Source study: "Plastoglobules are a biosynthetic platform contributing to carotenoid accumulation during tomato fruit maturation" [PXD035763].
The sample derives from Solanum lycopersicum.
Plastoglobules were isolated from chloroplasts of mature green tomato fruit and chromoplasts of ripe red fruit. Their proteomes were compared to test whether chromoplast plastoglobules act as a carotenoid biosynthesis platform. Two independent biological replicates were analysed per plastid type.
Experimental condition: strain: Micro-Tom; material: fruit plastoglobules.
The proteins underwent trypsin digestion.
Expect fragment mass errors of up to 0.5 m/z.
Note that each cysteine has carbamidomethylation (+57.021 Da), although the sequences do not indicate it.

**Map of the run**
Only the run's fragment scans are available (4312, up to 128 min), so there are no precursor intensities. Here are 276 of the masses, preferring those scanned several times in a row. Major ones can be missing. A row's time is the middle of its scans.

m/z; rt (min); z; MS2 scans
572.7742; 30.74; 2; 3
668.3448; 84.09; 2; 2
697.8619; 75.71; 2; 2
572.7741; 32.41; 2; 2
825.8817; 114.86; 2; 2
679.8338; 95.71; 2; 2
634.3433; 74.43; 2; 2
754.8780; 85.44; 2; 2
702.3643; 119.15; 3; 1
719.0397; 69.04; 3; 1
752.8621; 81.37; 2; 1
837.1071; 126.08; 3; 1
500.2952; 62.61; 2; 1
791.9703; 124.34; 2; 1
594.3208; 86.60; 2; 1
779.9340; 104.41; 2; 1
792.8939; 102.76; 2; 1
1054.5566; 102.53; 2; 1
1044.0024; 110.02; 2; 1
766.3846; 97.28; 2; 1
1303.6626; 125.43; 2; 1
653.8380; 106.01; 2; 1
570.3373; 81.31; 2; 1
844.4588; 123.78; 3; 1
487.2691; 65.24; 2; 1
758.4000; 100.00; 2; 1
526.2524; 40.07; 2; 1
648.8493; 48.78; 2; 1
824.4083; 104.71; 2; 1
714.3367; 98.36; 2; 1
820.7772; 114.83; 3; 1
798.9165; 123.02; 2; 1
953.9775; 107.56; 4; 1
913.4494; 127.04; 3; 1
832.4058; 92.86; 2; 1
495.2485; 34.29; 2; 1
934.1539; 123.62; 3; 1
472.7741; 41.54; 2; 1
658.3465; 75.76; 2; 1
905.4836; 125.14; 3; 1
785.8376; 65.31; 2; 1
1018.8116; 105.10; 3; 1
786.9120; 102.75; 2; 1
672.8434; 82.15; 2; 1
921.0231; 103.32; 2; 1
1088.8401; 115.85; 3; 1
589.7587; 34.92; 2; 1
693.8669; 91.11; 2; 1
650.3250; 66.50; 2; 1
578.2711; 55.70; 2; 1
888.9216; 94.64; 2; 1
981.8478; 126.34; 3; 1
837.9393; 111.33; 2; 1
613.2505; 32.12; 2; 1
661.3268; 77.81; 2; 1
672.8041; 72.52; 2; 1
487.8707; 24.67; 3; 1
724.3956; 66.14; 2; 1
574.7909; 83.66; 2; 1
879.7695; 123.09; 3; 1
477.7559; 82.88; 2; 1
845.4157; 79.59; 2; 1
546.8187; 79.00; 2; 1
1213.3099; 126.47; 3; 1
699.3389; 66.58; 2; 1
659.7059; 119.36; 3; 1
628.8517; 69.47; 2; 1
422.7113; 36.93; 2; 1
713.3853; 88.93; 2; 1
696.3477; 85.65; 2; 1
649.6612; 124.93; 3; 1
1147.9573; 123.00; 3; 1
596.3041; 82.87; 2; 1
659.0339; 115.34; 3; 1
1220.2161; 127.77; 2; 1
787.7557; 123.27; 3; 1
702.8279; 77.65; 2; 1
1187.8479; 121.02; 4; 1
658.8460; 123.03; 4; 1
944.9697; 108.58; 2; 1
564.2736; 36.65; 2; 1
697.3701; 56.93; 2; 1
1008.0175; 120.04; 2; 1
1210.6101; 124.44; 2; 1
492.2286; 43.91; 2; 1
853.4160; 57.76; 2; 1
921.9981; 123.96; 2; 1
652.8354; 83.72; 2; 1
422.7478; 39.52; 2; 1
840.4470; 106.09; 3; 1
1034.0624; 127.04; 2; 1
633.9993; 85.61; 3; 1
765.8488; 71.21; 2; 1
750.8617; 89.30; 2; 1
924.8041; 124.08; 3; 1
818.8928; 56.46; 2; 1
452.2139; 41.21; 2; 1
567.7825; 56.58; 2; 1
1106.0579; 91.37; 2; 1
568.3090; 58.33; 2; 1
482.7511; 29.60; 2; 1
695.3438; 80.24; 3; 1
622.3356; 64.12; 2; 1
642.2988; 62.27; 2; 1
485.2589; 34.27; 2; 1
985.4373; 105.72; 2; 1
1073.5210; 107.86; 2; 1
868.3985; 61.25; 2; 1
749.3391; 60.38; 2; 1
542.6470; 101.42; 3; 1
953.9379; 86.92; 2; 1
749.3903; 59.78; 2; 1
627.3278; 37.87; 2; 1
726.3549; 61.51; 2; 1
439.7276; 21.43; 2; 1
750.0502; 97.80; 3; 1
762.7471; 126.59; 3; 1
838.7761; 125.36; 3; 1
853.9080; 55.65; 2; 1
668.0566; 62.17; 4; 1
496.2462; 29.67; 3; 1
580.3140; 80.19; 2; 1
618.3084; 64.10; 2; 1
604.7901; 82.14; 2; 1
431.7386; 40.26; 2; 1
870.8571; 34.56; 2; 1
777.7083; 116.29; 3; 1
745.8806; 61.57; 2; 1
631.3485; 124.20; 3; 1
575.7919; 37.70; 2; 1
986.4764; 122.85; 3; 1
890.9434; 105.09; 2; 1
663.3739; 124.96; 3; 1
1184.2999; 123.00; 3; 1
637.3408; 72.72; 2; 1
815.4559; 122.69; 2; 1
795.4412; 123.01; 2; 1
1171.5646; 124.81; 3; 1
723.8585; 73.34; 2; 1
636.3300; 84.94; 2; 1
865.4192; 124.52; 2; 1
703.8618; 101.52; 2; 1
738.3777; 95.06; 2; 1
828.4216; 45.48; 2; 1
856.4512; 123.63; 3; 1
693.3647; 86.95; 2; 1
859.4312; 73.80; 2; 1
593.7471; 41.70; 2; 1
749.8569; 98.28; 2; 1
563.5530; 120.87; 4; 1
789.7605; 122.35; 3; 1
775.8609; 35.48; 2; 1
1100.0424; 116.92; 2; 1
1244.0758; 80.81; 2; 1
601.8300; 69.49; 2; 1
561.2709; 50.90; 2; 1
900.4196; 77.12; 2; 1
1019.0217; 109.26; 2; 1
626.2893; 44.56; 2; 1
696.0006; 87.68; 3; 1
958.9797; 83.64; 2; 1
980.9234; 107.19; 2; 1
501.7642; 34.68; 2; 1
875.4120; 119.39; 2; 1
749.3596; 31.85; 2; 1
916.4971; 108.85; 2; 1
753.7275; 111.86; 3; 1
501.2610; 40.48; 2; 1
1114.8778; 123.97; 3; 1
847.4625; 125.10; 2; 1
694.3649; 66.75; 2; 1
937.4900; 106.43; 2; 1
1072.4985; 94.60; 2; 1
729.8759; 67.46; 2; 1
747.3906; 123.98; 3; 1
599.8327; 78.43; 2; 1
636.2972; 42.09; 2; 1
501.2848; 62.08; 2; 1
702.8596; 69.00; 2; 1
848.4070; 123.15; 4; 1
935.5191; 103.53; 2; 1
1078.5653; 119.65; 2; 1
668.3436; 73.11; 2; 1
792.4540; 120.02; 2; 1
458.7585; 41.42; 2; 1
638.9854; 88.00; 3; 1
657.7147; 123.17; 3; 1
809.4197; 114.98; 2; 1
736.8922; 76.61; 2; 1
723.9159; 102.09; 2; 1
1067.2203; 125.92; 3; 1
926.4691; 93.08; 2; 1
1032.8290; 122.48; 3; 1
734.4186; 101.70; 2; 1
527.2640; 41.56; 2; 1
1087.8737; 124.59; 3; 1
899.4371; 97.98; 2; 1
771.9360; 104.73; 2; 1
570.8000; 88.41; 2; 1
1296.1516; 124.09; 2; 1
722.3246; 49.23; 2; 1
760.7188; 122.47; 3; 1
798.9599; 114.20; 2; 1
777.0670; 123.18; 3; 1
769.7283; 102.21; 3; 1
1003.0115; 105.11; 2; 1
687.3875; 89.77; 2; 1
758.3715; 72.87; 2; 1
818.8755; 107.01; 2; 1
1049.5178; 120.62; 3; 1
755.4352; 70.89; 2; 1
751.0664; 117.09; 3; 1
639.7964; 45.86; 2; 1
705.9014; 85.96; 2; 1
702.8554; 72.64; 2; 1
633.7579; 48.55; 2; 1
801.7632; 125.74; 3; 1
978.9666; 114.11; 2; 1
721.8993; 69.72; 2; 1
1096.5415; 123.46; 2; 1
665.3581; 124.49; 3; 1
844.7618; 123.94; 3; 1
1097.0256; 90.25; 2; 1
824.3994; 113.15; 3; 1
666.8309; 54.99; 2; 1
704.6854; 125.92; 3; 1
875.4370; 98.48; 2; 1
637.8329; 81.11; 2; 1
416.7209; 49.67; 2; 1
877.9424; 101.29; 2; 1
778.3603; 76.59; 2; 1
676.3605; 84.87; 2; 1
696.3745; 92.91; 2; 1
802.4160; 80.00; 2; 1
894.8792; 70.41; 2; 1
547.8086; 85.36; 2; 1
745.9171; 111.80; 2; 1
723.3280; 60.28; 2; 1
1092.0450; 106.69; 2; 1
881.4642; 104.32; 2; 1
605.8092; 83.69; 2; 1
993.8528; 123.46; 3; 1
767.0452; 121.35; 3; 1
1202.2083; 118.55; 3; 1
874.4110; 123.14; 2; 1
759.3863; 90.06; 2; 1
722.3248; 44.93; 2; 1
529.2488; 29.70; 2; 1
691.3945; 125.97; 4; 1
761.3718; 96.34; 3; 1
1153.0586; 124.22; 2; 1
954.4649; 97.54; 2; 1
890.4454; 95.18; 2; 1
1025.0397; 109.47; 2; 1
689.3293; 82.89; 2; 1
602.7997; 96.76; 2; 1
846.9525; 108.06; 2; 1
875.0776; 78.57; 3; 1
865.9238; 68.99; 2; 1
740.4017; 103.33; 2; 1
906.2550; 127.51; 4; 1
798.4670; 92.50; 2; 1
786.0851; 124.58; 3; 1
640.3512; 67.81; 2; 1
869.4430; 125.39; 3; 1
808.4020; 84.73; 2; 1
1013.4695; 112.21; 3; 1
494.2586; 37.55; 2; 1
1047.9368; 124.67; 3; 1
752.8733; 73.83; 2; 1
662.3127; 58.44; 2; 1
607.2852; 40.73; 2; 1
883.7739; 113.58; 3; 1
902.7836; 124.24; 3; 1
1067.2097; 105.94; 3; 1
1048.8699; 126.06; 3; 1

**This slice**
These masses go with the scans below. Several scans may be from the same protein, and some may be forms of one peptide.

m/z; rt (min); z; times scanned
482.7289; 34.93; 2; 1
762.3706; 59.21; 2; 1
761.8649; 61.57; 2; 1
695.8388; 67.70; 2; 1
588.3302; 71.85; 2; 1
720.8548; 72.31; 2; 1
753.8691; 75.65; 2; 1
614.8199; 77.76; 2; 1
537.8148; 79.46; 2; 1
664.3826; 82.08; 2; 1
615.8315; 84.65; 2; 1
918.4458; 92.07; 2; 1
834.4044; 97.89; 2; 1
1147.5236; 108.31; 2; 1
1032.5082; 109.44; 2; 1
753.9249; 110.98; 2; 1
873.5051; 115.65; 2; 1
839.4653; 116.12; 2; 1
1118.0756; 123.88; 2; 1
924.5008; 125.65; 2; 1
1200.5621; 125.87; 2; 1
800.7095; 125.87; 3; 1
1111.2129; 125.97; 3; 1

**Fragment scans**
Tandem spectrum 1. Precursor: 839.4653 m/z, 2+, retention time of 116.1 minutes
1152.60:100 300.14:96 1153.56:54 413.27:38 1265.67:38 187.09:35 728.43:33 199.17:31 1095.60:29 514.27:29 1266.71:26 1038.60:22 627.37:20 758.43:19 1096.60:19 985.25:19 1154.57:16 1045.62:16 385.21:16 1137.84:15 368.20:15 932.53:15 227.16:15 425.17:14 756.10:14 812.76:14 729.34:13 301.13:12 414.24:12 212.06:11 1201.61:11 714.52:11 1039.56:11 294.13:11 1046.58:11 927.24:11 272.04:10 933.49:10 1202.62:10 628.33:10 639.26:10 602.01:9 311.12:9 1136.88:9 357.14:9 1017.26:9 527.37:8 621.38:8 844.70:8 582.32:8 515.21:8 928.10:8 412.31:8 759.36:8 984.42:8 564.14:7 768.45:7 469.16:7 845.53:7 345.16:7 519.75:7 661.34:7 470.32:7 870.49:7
Annotated peaks:
mz,ion
187.09,b2
272.04,a3
294.13,y2
300.14,b3
385.21,a4
413.27,b4
414.24,b4+i
514.27,y4
515.21,y4+i
519.75,y9^2
627.37,y5
628.33,y5+i
728.43,y6
729.34,y6+i
932.53,b10-H2O
1038.60,y9
1039.56,y9+i
1095.60,y10
1096.60,y10+i
1152.60,y11
1153.56,y11+i
1265.67,y12
1266.71,y12+i
Sequence: GEIIIGGPNVTLGYFK (99%)
Protein: AMP-dependent synthetase/ligase domain-containing protein (LOC101244443, A0A3Q7ITB3)

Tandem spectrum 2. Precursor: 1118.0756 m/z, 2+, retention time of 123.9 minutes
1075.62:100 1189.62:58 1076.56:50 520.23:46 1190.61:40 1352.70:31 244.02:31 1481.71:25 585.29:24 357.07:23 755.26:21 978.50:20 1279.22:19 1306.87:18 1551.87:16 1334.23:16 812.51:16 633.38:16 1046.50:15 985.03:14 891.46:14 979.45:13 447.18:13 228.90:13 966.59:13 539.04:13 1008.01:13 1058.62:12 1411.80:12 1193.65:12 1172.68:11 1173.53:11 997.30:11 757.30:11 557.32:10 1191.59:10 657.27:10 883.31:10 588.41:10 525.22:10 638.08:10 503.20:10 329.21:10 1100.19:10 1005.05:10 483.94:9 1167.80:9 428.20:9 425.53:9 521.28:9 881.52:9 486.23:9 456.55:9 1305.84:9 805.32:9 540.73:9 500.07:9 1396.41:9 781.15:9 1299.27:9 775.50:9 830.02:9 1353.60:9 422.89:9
Annotated peaks:
mz,ion
244.02,b3
329.21,a4
357.07,b4
428.20,a5
503.20,y4-NH3
520.23,y4
521.28,y4+i
557.32,a6
585.29,b6
633.38,y5
755.26,b8
881.52,y7
883.31,b9
978.50,y8
979.45,y8+i
1046.50,b10
1058.62,y9-NH3
1075.62,y9
1076.56,y9+i
1189.62,y10
1190.61,y10+i
1352.70,y11
1353.60,y11+i
1551.87,y13
Sequence: DGALVEVAQYNPPFTLPFTR (99%)
Protein: Heme-binding-like protein At3g10130, chloroplastic (LOC101258421, A0A3Q7IMK9)

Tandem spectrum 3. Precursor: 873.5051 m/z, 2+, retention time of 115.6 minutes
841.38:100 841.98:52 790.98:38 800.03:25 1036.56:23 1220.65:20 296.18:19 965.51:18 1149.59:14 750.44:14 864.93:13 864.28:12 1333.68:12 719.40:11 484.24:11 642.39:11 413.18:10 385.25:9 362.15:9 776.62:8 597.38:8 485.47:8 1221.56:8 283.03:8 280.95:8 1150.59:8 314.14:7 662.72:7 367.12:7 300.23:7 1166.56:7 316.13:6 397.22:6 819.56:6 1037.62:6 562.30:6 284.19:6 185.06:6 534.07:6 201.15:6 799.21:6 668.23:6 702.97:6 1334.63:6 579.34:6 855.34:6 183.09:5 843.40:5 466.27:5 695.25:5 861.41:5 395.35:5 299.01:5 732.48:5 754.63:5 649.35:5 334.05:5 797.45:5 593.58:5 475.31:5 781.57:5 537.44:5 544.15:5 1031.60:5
Annotated peaks:
mz,ion
183.09,b2-H2O
201.15,b2
296.18,b3-H2O
314.14,b3
362.15,y3
385.25,a4
395.35,b4-H2O
413.18,b4
475.31,y4
562.30,y5
579.34,b6-H2O
597.38,b6
649.35,y6
750.44,y7
781.57,b8
861.41,y8-NH3
864.28,parent-H2O^2
965.51,y9
1036.56,y10
1037.62,y10+i
1149.59,y11
1150.59,y11+i
1166.56,b12-H2O
1220.65,y12
1221.56,y12+i
1333.68,y13
1334.63,y13+i
Sequence: ISLVIALASQTSSLSQK (99%)
Protein: Heme-binding-like protein At3g10130, chloroplastic (LOC101258421, A0A3Q7IMK9)

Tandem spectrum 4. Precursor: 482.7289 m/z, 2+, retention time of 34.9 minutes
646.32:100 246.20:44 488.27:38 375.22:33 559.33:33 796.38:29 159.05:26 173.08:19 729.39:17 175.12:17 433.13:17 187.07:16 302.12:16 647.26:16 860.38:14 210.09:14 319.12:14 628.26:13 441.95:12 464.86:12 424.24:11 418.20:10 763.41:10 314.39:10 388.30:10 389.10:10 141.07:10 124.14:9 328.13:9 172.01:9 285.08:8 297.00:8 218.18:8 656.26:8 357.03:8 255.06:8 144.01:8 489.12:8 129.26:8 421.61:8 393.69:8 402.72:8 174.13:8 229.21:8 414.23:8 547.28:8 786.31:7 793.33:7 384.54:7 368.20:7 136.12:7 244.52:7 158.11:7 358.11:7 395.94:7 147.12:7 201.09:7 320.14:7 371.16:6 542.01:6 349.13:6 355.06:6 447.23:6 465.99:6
Annotated peaks:
mz,ion
144.01,a2
158.11,y1-NH3
172.01,b2
175.12,y1
229.21,y2-NH3
246.20,y2
302.12,b3-NH3
319.12,b3
375.22,y3
488.27,y4
489.12,y4+i
559.33,y5
646.32,y6
647.26,y6+i
793.33,y7
Sequence: NGM[Oxidation]SALEAR (99%)
Protein: Heme-binding-like protein At3g10130, chloroplastic (LOC101258421, A0A3Q7IMK9)

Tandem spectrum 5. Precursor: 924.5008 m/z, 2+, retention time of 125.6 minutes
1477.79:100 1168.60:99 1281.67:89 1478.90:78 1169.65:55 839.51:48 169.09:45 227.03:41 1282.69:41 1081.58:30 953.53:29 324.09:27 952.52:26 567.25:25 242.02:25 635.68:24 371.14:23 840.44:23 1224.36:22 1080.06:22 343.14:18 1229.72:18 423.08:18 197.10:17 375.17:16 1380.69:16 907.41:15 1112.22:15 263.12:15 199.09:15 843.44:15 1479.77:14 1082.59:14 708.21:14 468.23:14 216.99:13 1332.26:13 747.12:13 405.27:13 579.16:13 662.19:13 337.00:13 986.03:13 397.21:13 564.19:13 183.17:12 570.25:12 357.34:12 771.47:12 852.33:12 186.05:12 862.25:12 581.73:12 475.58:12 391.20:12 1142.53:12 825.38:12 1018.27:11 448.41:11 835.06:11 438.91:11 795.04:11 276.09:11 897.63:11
Annotated peaks:
mz,ion
242.02,b3
276.09,y2
343.14,a4
371.14,b4
375.17,y3
468.23,b5
567.25,b6
839.51,y7
840.44,y7+i
952.52,y8
1081.58,y9
1082.59,y9+i
1168.60,y10
1169.65,y10+i
1281.67,y11
1282.69,y11+i
1380.69,y12
1477.79,y13
1478.90,y13+i
Sequence: SGPEPVLSELGFFLVTR (99%)
Protein: Protein GPR107 (LOC101247112, A0A3Q7FMM0)

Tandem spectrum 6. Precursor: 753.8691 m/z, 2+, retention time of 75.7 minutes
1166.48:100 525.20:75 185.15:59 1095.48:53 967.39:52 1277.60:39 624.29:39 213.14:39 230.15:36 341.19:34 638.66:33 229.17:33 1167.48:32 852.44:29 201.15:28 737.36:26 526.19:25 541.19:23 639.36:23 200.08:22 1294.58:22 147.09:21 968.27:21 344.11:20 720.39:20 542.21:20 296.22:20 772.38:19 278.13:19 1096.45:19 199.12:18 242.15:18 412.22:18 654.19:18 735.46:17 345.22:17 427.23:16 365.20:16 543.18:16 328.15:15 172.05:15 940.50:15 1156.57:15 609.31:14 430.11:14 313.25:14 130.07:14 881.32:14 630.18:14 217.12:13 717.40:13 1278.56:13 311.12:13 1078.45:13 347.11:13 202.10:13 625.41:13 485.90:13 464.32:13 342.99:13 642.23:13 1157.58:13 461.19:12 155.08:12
Annotated peaks:
mz,ion
130.07,y1-NH3
147.09,y1
185.15,a2
213.14,b2
278.13,y2
313.25,a3
341.19,b3
365.20,y3
412.22,b4
525.20,y4
526.19,y4+i
624.29,y5
625.41,y5+i
737.36,y6
852.44,y7
967.39,y8
968.27,y8+i
1078.45,y9-NH3
1095.48,y9
1096.45,y9+i
1166.48,y10
1167.48,y10+i
1294.58,y11
Sequence: VLQAQDDLVCSMK (99%)
Protein: Translation initiation factor IF-2, mitochondrial (A0A3Q7HU74)

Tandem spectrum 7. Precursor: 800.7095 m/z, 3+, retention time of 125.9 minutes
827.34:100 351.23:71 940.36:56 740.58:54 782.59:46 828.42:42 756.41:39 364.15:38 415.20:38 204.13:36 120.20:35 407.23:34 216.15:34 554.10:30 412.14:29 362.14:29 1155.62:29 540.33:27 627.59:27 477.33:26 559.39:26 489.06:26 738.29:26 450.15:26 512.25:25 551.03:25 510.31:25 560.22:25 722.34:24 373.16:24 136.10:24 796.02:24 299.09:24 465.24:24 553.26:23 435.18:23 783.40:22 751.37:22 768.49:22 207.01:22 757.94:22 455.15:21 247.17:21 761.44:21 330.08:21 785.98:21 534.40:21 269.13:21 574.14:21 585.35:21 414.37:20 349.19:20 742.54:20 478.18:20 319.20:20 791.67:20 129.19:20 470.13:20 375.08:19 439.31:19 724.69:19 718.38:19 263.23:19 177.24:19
Annotated peaks:
mz,ion
120.20,immonium F
129.19,y1-H2O
136.10,immonium Y
204.13,y2
351.23,y3
407.23,b4
414.37,y7^2
554.10,b5
627.59,y5
756.41,y6
827.34,y7
828.42,y7+i
940.36,y8
1155.62,y10
Sequence: SGFDFNGASQSFNTLAEYLFGK (90%)
Protein: Heme-binding-like protein At3g10130, chloroplastic (LOC101258421, A0A3Q7IMK9)

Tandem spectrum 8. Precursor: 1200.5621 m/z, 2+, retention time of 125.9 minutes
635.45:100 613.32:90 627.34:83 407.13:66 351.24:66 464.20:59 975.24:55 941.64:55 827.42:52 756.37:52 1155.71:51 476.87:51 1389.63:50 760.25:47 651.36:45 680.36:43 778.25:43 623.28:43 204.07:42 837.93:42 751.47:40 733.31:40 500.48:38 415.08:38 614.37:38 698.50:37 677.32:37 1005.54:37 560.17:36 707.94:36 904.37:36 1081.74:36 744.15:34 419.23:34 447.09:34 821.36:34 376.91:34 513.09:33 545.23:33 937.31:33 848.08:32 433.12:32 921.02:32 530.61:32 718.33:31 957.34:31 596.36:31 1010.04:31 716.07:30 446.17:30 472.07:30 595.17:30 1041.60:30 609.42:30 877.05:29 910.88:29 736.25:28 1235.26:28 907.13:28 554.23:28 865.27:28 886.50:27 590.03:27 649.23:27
The same neutral mass as scan 7, in a different charge state and at about the same time. Shared peaks include scan 7's b4, b5, y2, y3, y5, y6, y7 and y10.
Annotated peaks:
mz,ion
204.07,y2
351.24,y3
407.13,b4
464.20,y4
554.23,b5
609.42,y5-H2O
627.34,y5
756.37,y6
778.25,b8-H2O
827.42,y7
865.27,b9-H2O
1041.60,y9
1155.71,y10
1389.63,y12
Sequence: SGFDFNGASQSFNTLAEYLFGK (99%)
Protein: Heme-binding-like protein At3g10130, chloroplastic (LOC101258421, A0A3Q7IMK9)

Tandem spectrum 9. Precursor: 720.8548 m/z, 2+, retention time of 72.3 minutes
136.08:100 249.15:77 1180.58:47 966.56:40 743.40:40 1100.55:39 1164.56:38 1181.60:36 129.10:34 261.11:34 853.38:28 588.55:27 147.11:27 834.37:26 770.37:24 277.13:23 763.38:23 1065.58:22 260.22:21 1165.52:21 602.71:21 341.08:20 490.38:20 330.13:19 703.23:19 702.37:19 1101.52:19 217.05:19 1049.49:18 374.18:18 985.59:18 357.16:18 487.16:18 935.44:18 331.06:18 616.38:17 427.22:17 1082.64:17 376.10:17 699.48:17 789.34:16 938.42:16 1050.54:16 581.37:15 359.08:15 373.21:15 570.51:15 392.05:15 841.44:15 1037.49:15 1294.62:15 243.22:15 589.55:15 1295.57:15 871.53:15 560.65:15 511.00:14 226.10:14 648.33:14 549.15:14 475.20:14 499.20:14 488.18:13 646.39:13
Annotated peaks:
mz,ion
129.10,y1-H2O
136.08,immonium Y
147.11,y1
249.15,a2
260.22,y2
277.13,b2
373.21,y3
374.18,b3-H2O
392.05,b3
616.38,y5
763.38,y6
834.37,y7
935.44,y8
1049.49,y9
1164.56,y10
1165.52,y10+i
1294.62,b11
1295.57,b11+i
Sequence: LYDNTAM[Oxidation]ENLLK (99%)
Protein: N-acyl-aliphatic-L-amino acid amidohydrolase (LOC543751, A0A3Q7EV39)

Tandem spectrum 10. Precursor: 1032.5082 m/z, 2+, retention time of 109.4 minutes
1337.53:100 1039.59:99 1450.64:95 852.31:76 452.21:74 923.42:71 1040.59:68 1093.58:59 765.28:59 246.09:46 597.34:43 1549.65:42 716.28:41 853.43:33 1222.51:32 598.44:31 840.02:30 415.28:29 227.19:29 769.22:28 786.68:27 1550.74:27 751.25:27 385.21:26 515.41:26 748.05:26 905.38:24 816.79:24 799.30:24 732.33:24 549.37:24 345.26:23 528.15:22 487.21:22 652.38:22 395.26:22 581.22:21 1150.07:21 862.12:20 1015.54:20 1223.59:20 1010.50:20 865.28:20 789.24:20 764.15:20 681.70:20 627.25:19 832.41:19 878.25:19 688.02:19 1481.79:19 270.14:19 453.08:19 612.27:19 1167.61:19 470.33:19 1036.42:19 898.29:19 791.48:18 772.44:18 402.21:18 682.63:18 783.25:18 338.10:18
Annotated peaks:
mz,ion
246.09,b2
338.10,y2
345.26,b3
385.21,b4-NH3
402.21,b4
452.21,y3
453.08,y3+i
487.21,a5
597.34,b6-NH3
612.27,y11^2
765.28,y6
832.41,y15^2
852.31,y7
853.43,y7+i
905.38,y8-H2O
923.42,y8
1010.50,b10-H2O
1036.42,y9
1093.58,y10
1222.51,y11
1223.59,y11+i
1337.53,y12
1450.64,y13
1549.65,y14
1550.74,y14+i
Sequence: MNVGIVLDEGLASPTDNYR (99%)
Protein: N-acyl-aliphatic-L-amino acid amidohydrolase (LOC543751, A0A3Q7EV39)

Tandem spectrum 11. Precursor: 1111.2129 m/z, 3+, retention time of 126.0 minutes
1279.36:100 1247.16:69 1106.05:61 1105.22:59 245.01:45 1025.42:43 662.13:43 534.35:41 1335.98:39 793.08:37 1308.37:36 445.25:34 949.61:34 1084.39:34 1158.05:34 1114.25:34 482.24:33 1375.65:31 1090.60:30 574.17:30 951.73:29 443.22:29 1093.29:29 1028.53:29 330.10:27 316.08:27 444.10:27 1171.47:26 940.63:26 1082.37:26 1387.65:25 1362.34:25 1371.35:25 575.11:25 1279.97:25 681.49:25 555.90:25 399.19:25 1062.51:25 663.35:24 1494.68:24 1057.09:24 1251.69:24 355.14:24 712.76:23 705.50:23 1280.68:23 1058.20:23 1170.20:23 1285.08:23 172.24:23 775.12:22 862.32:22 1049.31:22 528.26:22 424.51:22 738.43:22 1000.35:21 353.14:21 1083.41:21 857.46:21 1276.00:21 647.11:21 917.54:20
Annotated peaks:
mz,ion
172.24,a2
330.10,b3-NH3
445.25,b4-NH3
574.17,b5-NH3
662.13,b6
862.32,b8
1000.35,b18^2
1057.09,y18^2
1090.60,y9
1105.22,parent-H2O^3
1171.47,y20^2
1279.36,y22^2
1335.98,y23^2
1362.34,y24-H2O^2
1371.35,y24^2
Sequence: QAFDEAISELDTLGEESYKDSTLIM[Oxidation]QLLR (90%)
Protein: 14-3-3 protein 4 (TFT4, P42652)

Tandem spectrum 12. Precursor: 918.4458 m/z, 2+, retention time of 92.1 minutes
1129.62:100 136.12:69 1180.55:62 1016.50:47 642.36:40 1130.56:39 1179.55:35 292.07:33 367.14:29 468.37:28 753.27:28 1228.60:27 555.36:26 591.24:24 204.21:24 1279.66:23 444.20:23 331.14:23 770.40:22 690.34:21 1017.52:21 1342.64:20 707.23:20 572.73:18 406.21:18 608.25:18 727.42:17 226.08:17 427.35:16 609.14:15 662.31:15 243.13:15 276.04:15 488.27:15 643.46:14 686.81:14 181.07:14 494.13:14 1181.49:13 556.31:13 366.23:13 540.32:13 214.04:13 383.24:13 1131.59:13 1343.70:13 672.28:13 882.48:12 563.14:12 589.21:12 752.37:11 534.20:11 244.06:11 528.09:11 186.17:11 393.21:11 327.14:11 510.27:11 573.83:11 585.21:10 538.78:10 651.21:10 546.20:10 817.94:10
Annotated peaks:
mz,ion
136.12,immonium Y
186.17,y2-H2O
204.21,y2
366.23,b3
367.14,y3
468.37,y4
494.13,b4
555.36,y5
591.24,b5-NH3
608.25,b5
642.36,y6
643.46,y6+i
690.34,b6-NH3
707.23,b6
752.37,y7-H2O
770.40,y7
1016.50,y9
1017.52,y9+i
1129.62,y10
1130.56,y10+i
1228.60,y11
1342.64,y12
1343.70,y12+i
Sequence: SDYQNVLVFQSSTYGK (99%)
Protein: Spermidine synthase (SPDSYN, Q9ZS45)

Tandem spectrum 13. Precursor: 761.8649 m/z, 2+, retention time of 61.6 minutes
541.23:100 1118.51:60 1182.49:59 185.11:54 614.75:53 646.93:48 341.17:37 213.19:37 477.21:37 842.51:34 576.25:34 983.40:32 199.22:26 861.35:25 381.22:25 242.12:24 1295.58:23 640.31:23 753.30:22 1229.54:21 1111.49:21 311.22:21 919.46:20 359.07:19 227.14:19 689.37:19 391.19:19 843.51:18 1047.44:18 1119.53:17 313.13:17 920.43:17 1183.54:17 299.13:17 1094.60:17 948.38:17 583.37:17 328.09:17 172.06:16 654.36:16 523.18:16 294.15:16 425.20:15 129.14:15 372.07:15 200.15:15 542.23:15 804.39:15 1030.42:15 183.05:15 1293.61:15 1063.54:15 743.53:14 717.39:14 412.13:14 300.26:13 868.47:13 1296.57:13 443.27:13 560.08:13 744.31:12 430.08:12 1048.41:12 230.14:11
Against scan 6, this peptide measures about 15.99 Da heavier. Shared peaks include that scan's b2, b3 and b4. Moved by the same mass: that scan's y2 to 294.15, y3 to 381.22, y4 to 541.23, y5 to 640.31, y7 to 868.47.
Annotated peaks:
mz,ion
129.14,y1-H2O
185.11,a2
213.19,b2
294.15,y2
313.13,a3
341.17,b3
381.22,y3
412.13,b4
523.18,y4-H2O or b5-NH3
541.23,y4
542.23,y4+i
640.31,y5
646.93,y11-H2O^2
868.47,y7
983.40,y8
1111.49,y9
1182.49,y10
1183.54,y10+i
1229.54,b11
Sequence: VLQAQDDLVCSM[Oxidation]K (99%)
Protein: Translation initiation factor IF-2, mitochondrial (A0A3Q7HU74)

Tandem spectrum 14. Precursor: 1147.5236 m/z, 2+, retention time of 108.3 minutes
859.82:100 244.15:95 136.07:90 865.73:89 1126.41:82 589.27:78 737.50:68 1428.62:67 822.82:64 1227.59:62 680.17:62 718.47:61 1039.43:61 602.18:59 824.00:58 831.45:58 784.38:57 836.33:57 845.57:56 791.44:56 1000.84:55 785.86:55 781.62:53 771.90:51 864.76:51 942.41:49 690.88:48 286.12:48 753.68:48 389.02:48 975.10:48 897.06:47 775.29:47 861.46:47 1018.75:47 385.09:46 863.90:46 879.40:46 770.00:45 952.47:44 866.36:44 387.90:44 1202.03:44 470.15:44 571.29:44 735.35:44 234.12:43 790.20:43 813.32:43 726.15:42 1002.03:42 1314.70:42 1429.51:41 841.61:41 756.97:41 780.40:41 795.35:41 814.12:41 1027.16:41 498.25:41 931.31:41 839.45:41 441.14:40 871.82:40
Annotated peaks:
mz,ion
136.07,immonium Y
234.12,y2
244.15,b3
589.27,y5
680.17,b6
718.47,y6
866.36,b7
952.47,y8
1039.43,y9
1126.41,y10
1227.59,y11
1314.70,y12
1428.62,y13
Sequence: SGVYWSWNSTSSSFENQLSK (99%)
Protein: NADPH-protochlorophyllide oxidoreductase (POR2, A0A3Q7HEX8)

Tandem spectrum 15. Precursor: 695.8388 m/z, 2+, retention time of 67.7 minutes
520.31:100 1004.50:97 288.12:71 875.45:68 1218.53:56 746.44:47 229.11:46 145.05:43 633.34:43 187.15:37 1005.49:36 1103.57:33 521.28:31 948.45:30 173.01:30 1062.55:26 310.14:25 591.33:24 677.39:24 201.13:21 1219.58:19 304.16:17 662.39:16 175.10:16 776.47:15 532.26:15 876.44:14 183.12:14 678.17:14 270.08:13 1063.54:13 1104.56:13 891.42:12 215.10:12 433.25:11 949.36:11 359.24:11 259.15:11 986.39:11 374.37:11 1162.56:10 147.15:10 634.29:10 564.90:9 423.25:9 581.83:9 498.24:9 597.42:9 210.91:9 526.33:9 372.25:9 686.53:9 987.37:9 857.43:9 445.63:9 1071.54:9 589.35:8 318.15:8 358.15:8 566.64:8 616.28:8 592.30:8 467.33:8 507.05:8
Annotated peaks:
mz,ion
145.05,a2
173.01,b2
175.10,y1
270.08,b3-H2O
288.12,b3
304.16,y2
359.24,a4
433.25,y3
498.24,b5-H2O
532.26,y4
616.28,y5-NH3
633.34,y5
634.29,y5+i
746.44,y6
857.43,y7-H2O
875.45,y7
876.44,y7+i
1004.50,y8
1005.49,y8+i
1103.57,y9
1104.56,y9+i
1218.53,y10
1219.58,y10+i
Sequence: TADVEELTVEER (99%)
Protein: 14-3-3 protein 4 (TFT4, P42652)

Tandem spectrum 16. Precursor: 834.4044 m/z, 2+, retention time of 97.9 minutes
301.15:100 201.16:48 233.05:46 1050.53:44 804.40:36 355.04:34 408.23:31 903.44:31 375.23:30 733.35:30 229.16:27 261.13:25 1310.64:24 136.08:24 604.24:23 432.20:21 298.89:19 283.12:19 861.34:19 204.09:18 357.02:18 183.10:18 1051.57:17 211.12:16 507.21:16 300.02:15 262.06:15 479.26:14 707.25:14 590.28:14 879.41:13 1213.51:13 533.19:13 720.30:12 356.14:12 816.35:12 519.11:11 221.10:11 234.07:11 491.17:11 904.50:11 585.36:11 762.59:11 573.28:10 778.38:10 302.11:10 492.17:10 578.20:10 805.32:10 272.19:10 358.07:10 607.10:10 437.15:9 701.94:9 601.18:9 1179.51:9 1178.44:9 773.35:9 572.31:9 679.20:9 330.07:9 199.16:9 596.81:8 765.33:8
Annotated peaks:
mz,ion
136.08,immonium Y
201.16,a2
204.09,y2
211.12,b2-H2O
229.16,b2
283.12,y3-H2O
301.15,y3
330.07,a3
432.20,y4
437.15,b4-H2O
533.19,y5
590.28,a5
604.24,y6
720.30,y13^2
733.35,y7
765.33,b6
804.40,y8
805.32,y8+i
903.44,y9
904.50,y9+i
1050.53,y10
1051.57,y10+i
1213.51,y11
1310.64,y12
Sequence: EVEPYFVAEATMPGK (99%)
Protein: Heme-binding-like protein At3g10130, chloroplastic (LOC101258421, A0A3Q7IMK9)

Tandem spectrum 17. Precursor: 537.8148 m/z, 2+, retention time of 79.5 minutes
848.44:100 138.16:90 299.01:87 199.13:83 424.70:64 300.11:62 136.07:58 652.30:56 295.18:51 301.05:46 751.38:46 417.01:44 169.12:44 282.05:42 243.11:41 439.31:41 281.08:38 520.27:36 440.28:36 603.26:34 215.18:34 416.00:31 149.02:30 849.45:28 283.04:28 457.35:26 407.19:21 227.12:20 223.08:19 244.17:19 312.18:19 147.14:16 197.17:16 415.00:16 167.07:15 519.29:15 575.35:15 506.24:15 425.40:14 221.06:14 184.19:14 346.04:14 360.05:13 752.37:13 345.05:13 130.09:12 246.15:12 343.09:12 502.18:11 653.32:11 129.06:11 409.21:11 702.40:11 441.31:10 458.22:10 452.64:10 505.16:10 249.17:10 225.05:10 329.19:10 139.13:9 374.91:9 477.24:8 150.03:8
Annotated peaks:
mz,ion
129.06,y1-H2O
130.09,y1-NH3
136.07,immonium Y
147.14,y1
199.13,a2
227.12,b2
246.15,y2
409.21,y3
424.70,y7^2
652.30,y5
653.32,y5+i
751.38,y6
752.37,y6+i
848.44,y7
849.45,y7+i
Sequence: LIPVDQYVK (99%)
Protein: Delta(24)-sterol reductase (SSR2, A0A0C6G3Q8)

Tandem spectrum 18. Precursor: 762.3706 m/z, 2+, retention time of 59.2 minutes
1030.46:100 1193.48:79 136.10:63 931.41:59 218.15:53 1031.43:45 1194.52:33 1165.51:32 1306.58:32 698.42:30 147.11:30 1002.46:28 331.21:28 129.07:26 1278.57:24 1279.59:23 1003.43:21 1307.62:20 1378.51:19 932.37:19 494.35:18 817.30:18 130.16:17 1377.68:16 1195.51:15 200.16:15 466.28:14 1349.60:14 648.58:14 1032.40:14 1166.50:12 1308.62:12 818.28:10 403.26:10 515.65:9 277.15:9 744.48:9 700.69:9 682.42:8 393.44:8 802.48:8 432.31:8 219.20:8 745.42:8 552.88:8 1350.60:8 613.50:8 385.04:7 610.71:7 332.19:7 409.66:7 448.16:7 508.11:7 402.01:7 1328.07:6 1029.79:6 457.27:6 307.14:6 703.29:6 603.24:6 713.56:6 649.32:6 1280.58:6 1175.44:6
Annotated peaks:
mz,ion
129.07,y1-H2O
136.10,immonium Y
147.11,y1
200.16,y2-H2O
218.15,y2
331.21,y3
385.04,b4-H2O
403.26,b4
466.28,b8^2
494.35,y4
648.58,y11^2
817.30,b7
818.28,b7+i
931.41,b8
932.37,b8+i
1002.46,a9
1030.46,b9
1031.43,b9+i
1165.51,a10
1175.44,b10-H2O
1193.48,b10
1194.52,b10+i
1278.57,a11 or y11-NH3
1306.58,b11
1307.62,b11+i
1349.60,a12
1377.68,b12
Sequence: [Acetyl]-ADSSREENVYLAK (99%)
Protein: 14-3-3 protein 4 (TFT4, P42652)

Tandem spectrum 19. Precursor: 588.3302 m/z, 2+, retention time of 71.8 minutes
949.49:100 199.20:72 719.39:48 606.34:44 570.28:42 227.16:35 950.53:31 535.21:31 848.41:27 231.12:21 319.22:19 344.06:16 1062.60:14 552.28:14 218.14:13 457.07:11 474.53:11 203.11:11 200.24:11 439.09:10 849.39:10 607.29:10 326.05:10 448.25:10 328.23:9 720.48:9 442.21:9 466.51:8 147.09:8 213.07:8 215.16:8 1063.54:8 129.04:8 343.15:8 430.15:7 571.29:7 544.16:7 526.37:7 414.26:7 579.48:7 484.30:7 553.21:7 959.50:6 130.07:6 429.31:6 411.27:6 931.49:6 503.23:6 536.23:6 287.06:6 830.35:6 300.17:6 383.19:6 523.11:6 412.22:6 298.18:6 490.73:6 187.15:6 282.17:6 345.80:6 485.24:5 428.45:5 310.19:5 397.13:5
Annotated peaks:
mz,ion
129.04,y1-H2O
147.09,y1
199.20,a2
218.14,y2
227.16,b2
300.17,a3
310.19,b3-H2O
319.22,y3
328.23,b3
429.31,a4
430.15,y4-H2O
448.25,y4
535.21,y5
536.23,y5+i
552.28,b5-H2O
553.21,b5-H2O+i
570.28,b5
571.29,b5+i
579.48,parent-H2O^2
606.34,y6
607.29,y6+i
719.39,y7
720.48,y7+i
830.35,y8-H2O
848.41,y8
849.39,y8+i
931.49,y9-H2O
949.49,y9
950.53,y9+i
1062.60,y10
1063.54,y10+i
Sequence: LLTELASETAK (99%)
Protein: Heme-binding-like protein At3g10130, chloroplastic (LOC101258421, A0A3Q7IMK9)

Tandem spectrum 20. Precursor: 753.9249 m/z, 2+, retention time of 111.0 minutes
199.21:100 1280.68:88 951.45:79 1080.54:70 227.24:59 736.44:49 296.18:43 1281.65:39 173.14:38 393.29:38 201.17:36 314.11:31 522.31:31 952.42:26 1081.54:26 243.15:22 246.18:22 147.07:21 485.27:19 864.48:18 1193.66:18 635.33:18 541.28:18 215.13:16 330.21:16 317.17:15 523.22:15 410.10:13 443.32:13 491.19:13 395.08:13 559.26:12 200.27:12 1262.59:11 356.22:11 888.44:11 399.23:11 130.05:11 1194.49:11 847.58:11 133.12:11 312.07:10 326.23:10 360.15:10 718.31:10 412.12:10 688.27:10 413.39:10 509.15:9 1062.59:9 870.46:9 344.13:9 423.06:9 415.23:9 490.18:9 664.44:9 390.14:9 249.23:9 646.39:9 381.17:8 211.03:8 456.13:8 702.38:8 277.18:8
Annotated peaks:
mz,ion
130.05,y1-NH3
147.07,y1
199.21,a2
227.24,b2
246.18,y2
296.18,b3-H2O
314.11,b3
393.29,y3
399.23,a4
522.31,y4
635.33,y5
736.44,y6
864.48,y7
951.45,y8
952.42,y8+i
1062.59,y9-H2O
1080.54,y9
1081.54,y9+i
1193.66,y10
1194.49,y10+i
1280.68,y11
1281.65,y11+i
Sequence: LLSLESQTLEFVK (99%)
Protein: N-acyl-aliphatic-L-amino acid amidohydrolase (LOC543751, A0A3Q7EV39)

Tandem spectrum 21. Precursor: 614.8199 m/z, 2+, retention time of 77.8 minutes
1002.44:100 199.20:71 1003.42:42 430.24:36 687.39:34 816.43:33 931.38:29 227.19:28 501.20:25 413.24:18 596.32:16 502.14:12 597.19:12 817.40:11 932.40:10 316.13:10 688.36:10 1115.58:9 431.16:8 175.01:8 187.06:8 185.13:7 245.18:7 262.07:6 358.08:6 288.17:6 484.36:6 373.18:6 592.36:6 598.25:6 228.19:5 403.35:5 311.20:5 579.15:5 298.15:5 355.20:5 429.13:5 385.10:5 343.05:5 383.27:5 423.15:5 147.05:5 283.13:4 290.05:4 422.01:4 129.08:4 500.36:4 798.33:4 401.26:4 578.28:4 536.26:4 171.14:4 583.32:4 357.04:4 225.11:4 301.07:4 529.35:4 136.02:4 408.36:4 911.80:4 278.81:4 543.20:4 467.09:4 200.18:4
Annotated peaks:
mz,ion
175.01,y1
199.20,a2
227.19,b2
245.18,y2-NH3
262.07,y2
298.15,b3
316.13,y3-NH3
413.24,b4
430.24,y4
431.16,y4+i
501.20,y5
687.39,y6
688.36,y6+i
798.33,y7-H2O
816.43,y7
817.40,y7+i
931.38,y8
932.40,y8+i
1002.44,y9
1003.42,y9+i
1115.58,y10
Sequence: LIADEWAPASR (99%)
Protein: N-acyl-aliphatic-L-amino acid amidohydrolase (LOC543751, A0A3Q7EV39)

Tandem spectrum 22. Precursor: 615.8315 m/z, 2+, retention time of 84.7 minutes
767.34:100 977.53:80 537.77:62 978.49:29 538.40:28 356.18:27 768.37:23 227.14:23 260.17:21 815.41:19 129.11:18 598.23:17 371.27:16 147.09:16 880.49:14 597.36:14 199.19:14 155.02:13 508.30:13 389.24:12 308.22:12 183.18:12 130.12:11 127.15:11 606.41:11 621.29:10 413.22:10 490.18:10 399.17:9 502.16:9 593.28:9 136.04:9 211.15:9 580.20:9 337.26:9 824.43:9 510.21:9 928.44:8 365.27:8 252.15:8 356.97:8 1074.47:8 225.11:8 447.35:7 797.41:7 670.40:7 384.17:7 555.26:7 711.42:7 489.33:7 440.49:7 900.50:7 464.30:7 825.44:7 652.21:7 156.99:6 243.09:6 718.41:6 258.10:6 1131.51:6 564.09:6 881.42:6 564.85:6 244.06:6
Annotated peaks:
mz,ion
129.11,a2 or y1-H2O
136.04,immonium Y
147.09,y1
156.99,b2
243.09,y2-NH3
260.17,y2
384.17,y6^2
464.30,b5
489.33,y8^2
510.21,y4
537.77,y9^2
652.21,y5-H2O
670.40,y5
767.34,y6
768.37,y6+i
880.49,y7
881.42,y7+i
977.53,y8
978.49,y8+i
1074.47,y9
1131.51,y10
Sequence: VGPPLPCSYIK (99%)
Protein: AMP-dependent synthetase/ligase domain-containing protein (LOC101244443, A0A3Q7ITB3)

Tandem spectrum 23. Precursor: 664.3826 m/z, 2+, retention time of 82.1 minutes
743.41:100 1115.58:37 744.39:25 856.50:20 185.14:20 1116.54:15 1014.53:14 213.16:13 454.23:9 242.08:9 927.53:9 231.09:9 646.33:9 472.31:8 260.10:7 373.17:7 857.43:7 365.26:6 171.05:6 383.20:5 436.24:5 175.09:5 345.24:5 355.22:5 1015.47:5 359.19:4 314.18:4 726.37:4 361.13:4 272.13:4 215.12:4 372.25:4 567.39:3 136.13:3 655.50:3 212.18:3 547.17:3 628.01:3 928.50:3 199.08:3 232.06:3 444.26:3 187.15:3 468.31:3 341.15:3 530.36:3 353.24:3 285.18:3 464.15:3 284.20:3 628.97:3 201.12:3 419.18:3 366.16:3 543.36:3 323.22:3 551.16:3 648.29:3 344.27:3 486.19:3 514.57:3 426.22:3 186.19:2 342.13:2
Annotated peaks:
mz,ion
175.09,y1
185.14,a2
213.16,b2
314.18,b3
361.13,y3
372.25,y7^2
373.17,a4
383.20,b4-H2O
444.26,a5
454.23,b5-H2O
472.31,b5
547.17,y5
567.39,b6-H2O
646.33,y6
726.37,y7-NH3
743.41,y7
744.39,y7+i
856.50,y8
857.43,y8+i
927.53,y9
928.50,y9+i
1014.53,y10
1015.47,y10+i
1115.58,y11
1116.54,y11+i
Sequence: VITSAIPVSVGER (99%)
Protein: Delta-1-pyrroline-5-carboxylate synthase (PRO2, Q96480)

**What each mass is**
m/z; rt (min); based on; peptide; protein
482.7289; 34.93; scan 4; NGM[Oxidation]SALEAR; Heme-binding-like protein At3g10130, chloroplastic (A0A3Q7IMK9)
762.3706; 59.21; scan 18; [Acetyl]-ADSSREENVYLAK; TFT4
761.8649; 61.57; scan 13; VLQAQDDLVCSM[Oxidation]K; Translation initiation factor IF-2, mitochondrial (A0A3Q7HU74)
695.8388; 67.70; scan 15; TADVEELTVEER; TFT4
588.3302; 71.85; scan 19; LLTELASETAK; Heme-binding-like protein At3g10130, chloroplastic (A0A3Q7IMK9)
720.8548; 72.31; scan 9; LYDNTAM[Oxidation]ENLLK; N-acyl-aliphatic-L-amino acid amidohydrolase (A0A3Q7EV39)
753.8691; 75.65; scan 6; VLQAQDDLVCSMK; Translation initiation factor IF-2, mitochondrial (A0A3Q7HU74)
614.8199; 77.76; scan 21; LIADEWAPASR; N-acyl-aliphatic-L-amino acid amidohydrolase (A0A3Q7EV39)
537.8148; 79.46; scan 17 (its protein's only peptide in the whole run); LIPVDQYVK; SSR2 (rests on one peptide)
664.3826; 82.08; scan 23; VITSAIPVSVGER; PRO2
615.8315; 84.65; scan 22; VGPPLPCSYIK; AMP-dependent synthetase/ligase domain-containing protein (A0A3Q7ITB3)
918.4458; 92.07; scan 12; SDYQNVLVFQSSTYGK; SPDSYN
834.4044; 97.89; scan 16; EVEPYFVAEATMPGK; Heme-binding-like protein At3g10130, chloroplastic (A0A3Q7IMK9)
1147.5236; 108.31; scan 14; SGVYWSWNSTSSSFENQLSK; POR2
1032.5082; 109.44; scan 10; MNVGIVLDEGLASPTDNYR; N-acyl-aliphatic-L-amino acid amidohydrolase (A0A3Q7EV39)
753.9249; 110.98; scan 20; LLSLESQTLEFVK; N-acyl-aliphatic-L-amino acid amidohydrolase (A0A3Q7EV39)
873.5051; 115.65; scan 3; ISLVIALASQTSSLSQK; Heme-binding-like protein At3g10130, chloroplastic (A0A3Q7IMK9)
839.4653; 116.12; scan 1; GEIIIGGPNVTLGYFK; AMP-dependent synthetase/ligase domain-containing protein (A0A3Q7ITB3)
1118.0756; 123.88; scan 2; DGALVEVAQYNPPFTLPFTR; Heme-binding-like protein At3g10130, chloroplastic (A0A3Q7IMK9)
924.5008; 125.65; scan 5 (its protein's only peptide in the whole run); SGPEPVLSELGFFLVTR; Protein GPR107 (A0A3Q7FMM0) (rests on one peptide)
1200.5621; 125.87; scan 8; SGFDFNGASQSFNTLAEYLFGK; Heme-binding-like protein At3g10130, chloroplastic (A0A3Q7IMK9)
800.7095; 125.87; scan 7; SGFDFNGASQSFNTLAEYLFGK; Heme-binding-like protein At3g10130, chloroplastic (A0A3Q7IMK9)
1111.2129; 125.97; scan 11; QAFDEAISELDTLGEESYKDSTLIM[Oxidation]QLLR; TFT4

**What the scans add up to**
- Scans 1 and 22: 2 peptides of AMP-dependent synthetase/ligase domain-containing protein (LOC101244443, A0A3Q7ITB3). These scans cover residues 473-483 and 502-517 of its 696 residues.
- Scans 2, 3, 4, 7, 8, 16 and 19: 6 peptides of Heme-binding-like protein At3g10130, chloroplastic (LOC101258421, A0A3Q7IMK9). These scans cover residues 40-76, 117-153 and 262-281 of its 294 residues.
- Scans 9, 10, 20 and 21: 4 peptides of N-acyl-aliphatic-L-amino acid amidohydrolase (LOC543751, A0A3Q7EV39). These scans cover residues 65-77, 189-207, 232-243 and 316-326 of its 448 residues.
- Scans 11, 15 and 18: 3 peptides of 14-3-3 protein 4 (TFT4, P42652). These scans cover residues 2-14, 35-46 and 201-229 of its 260 residues.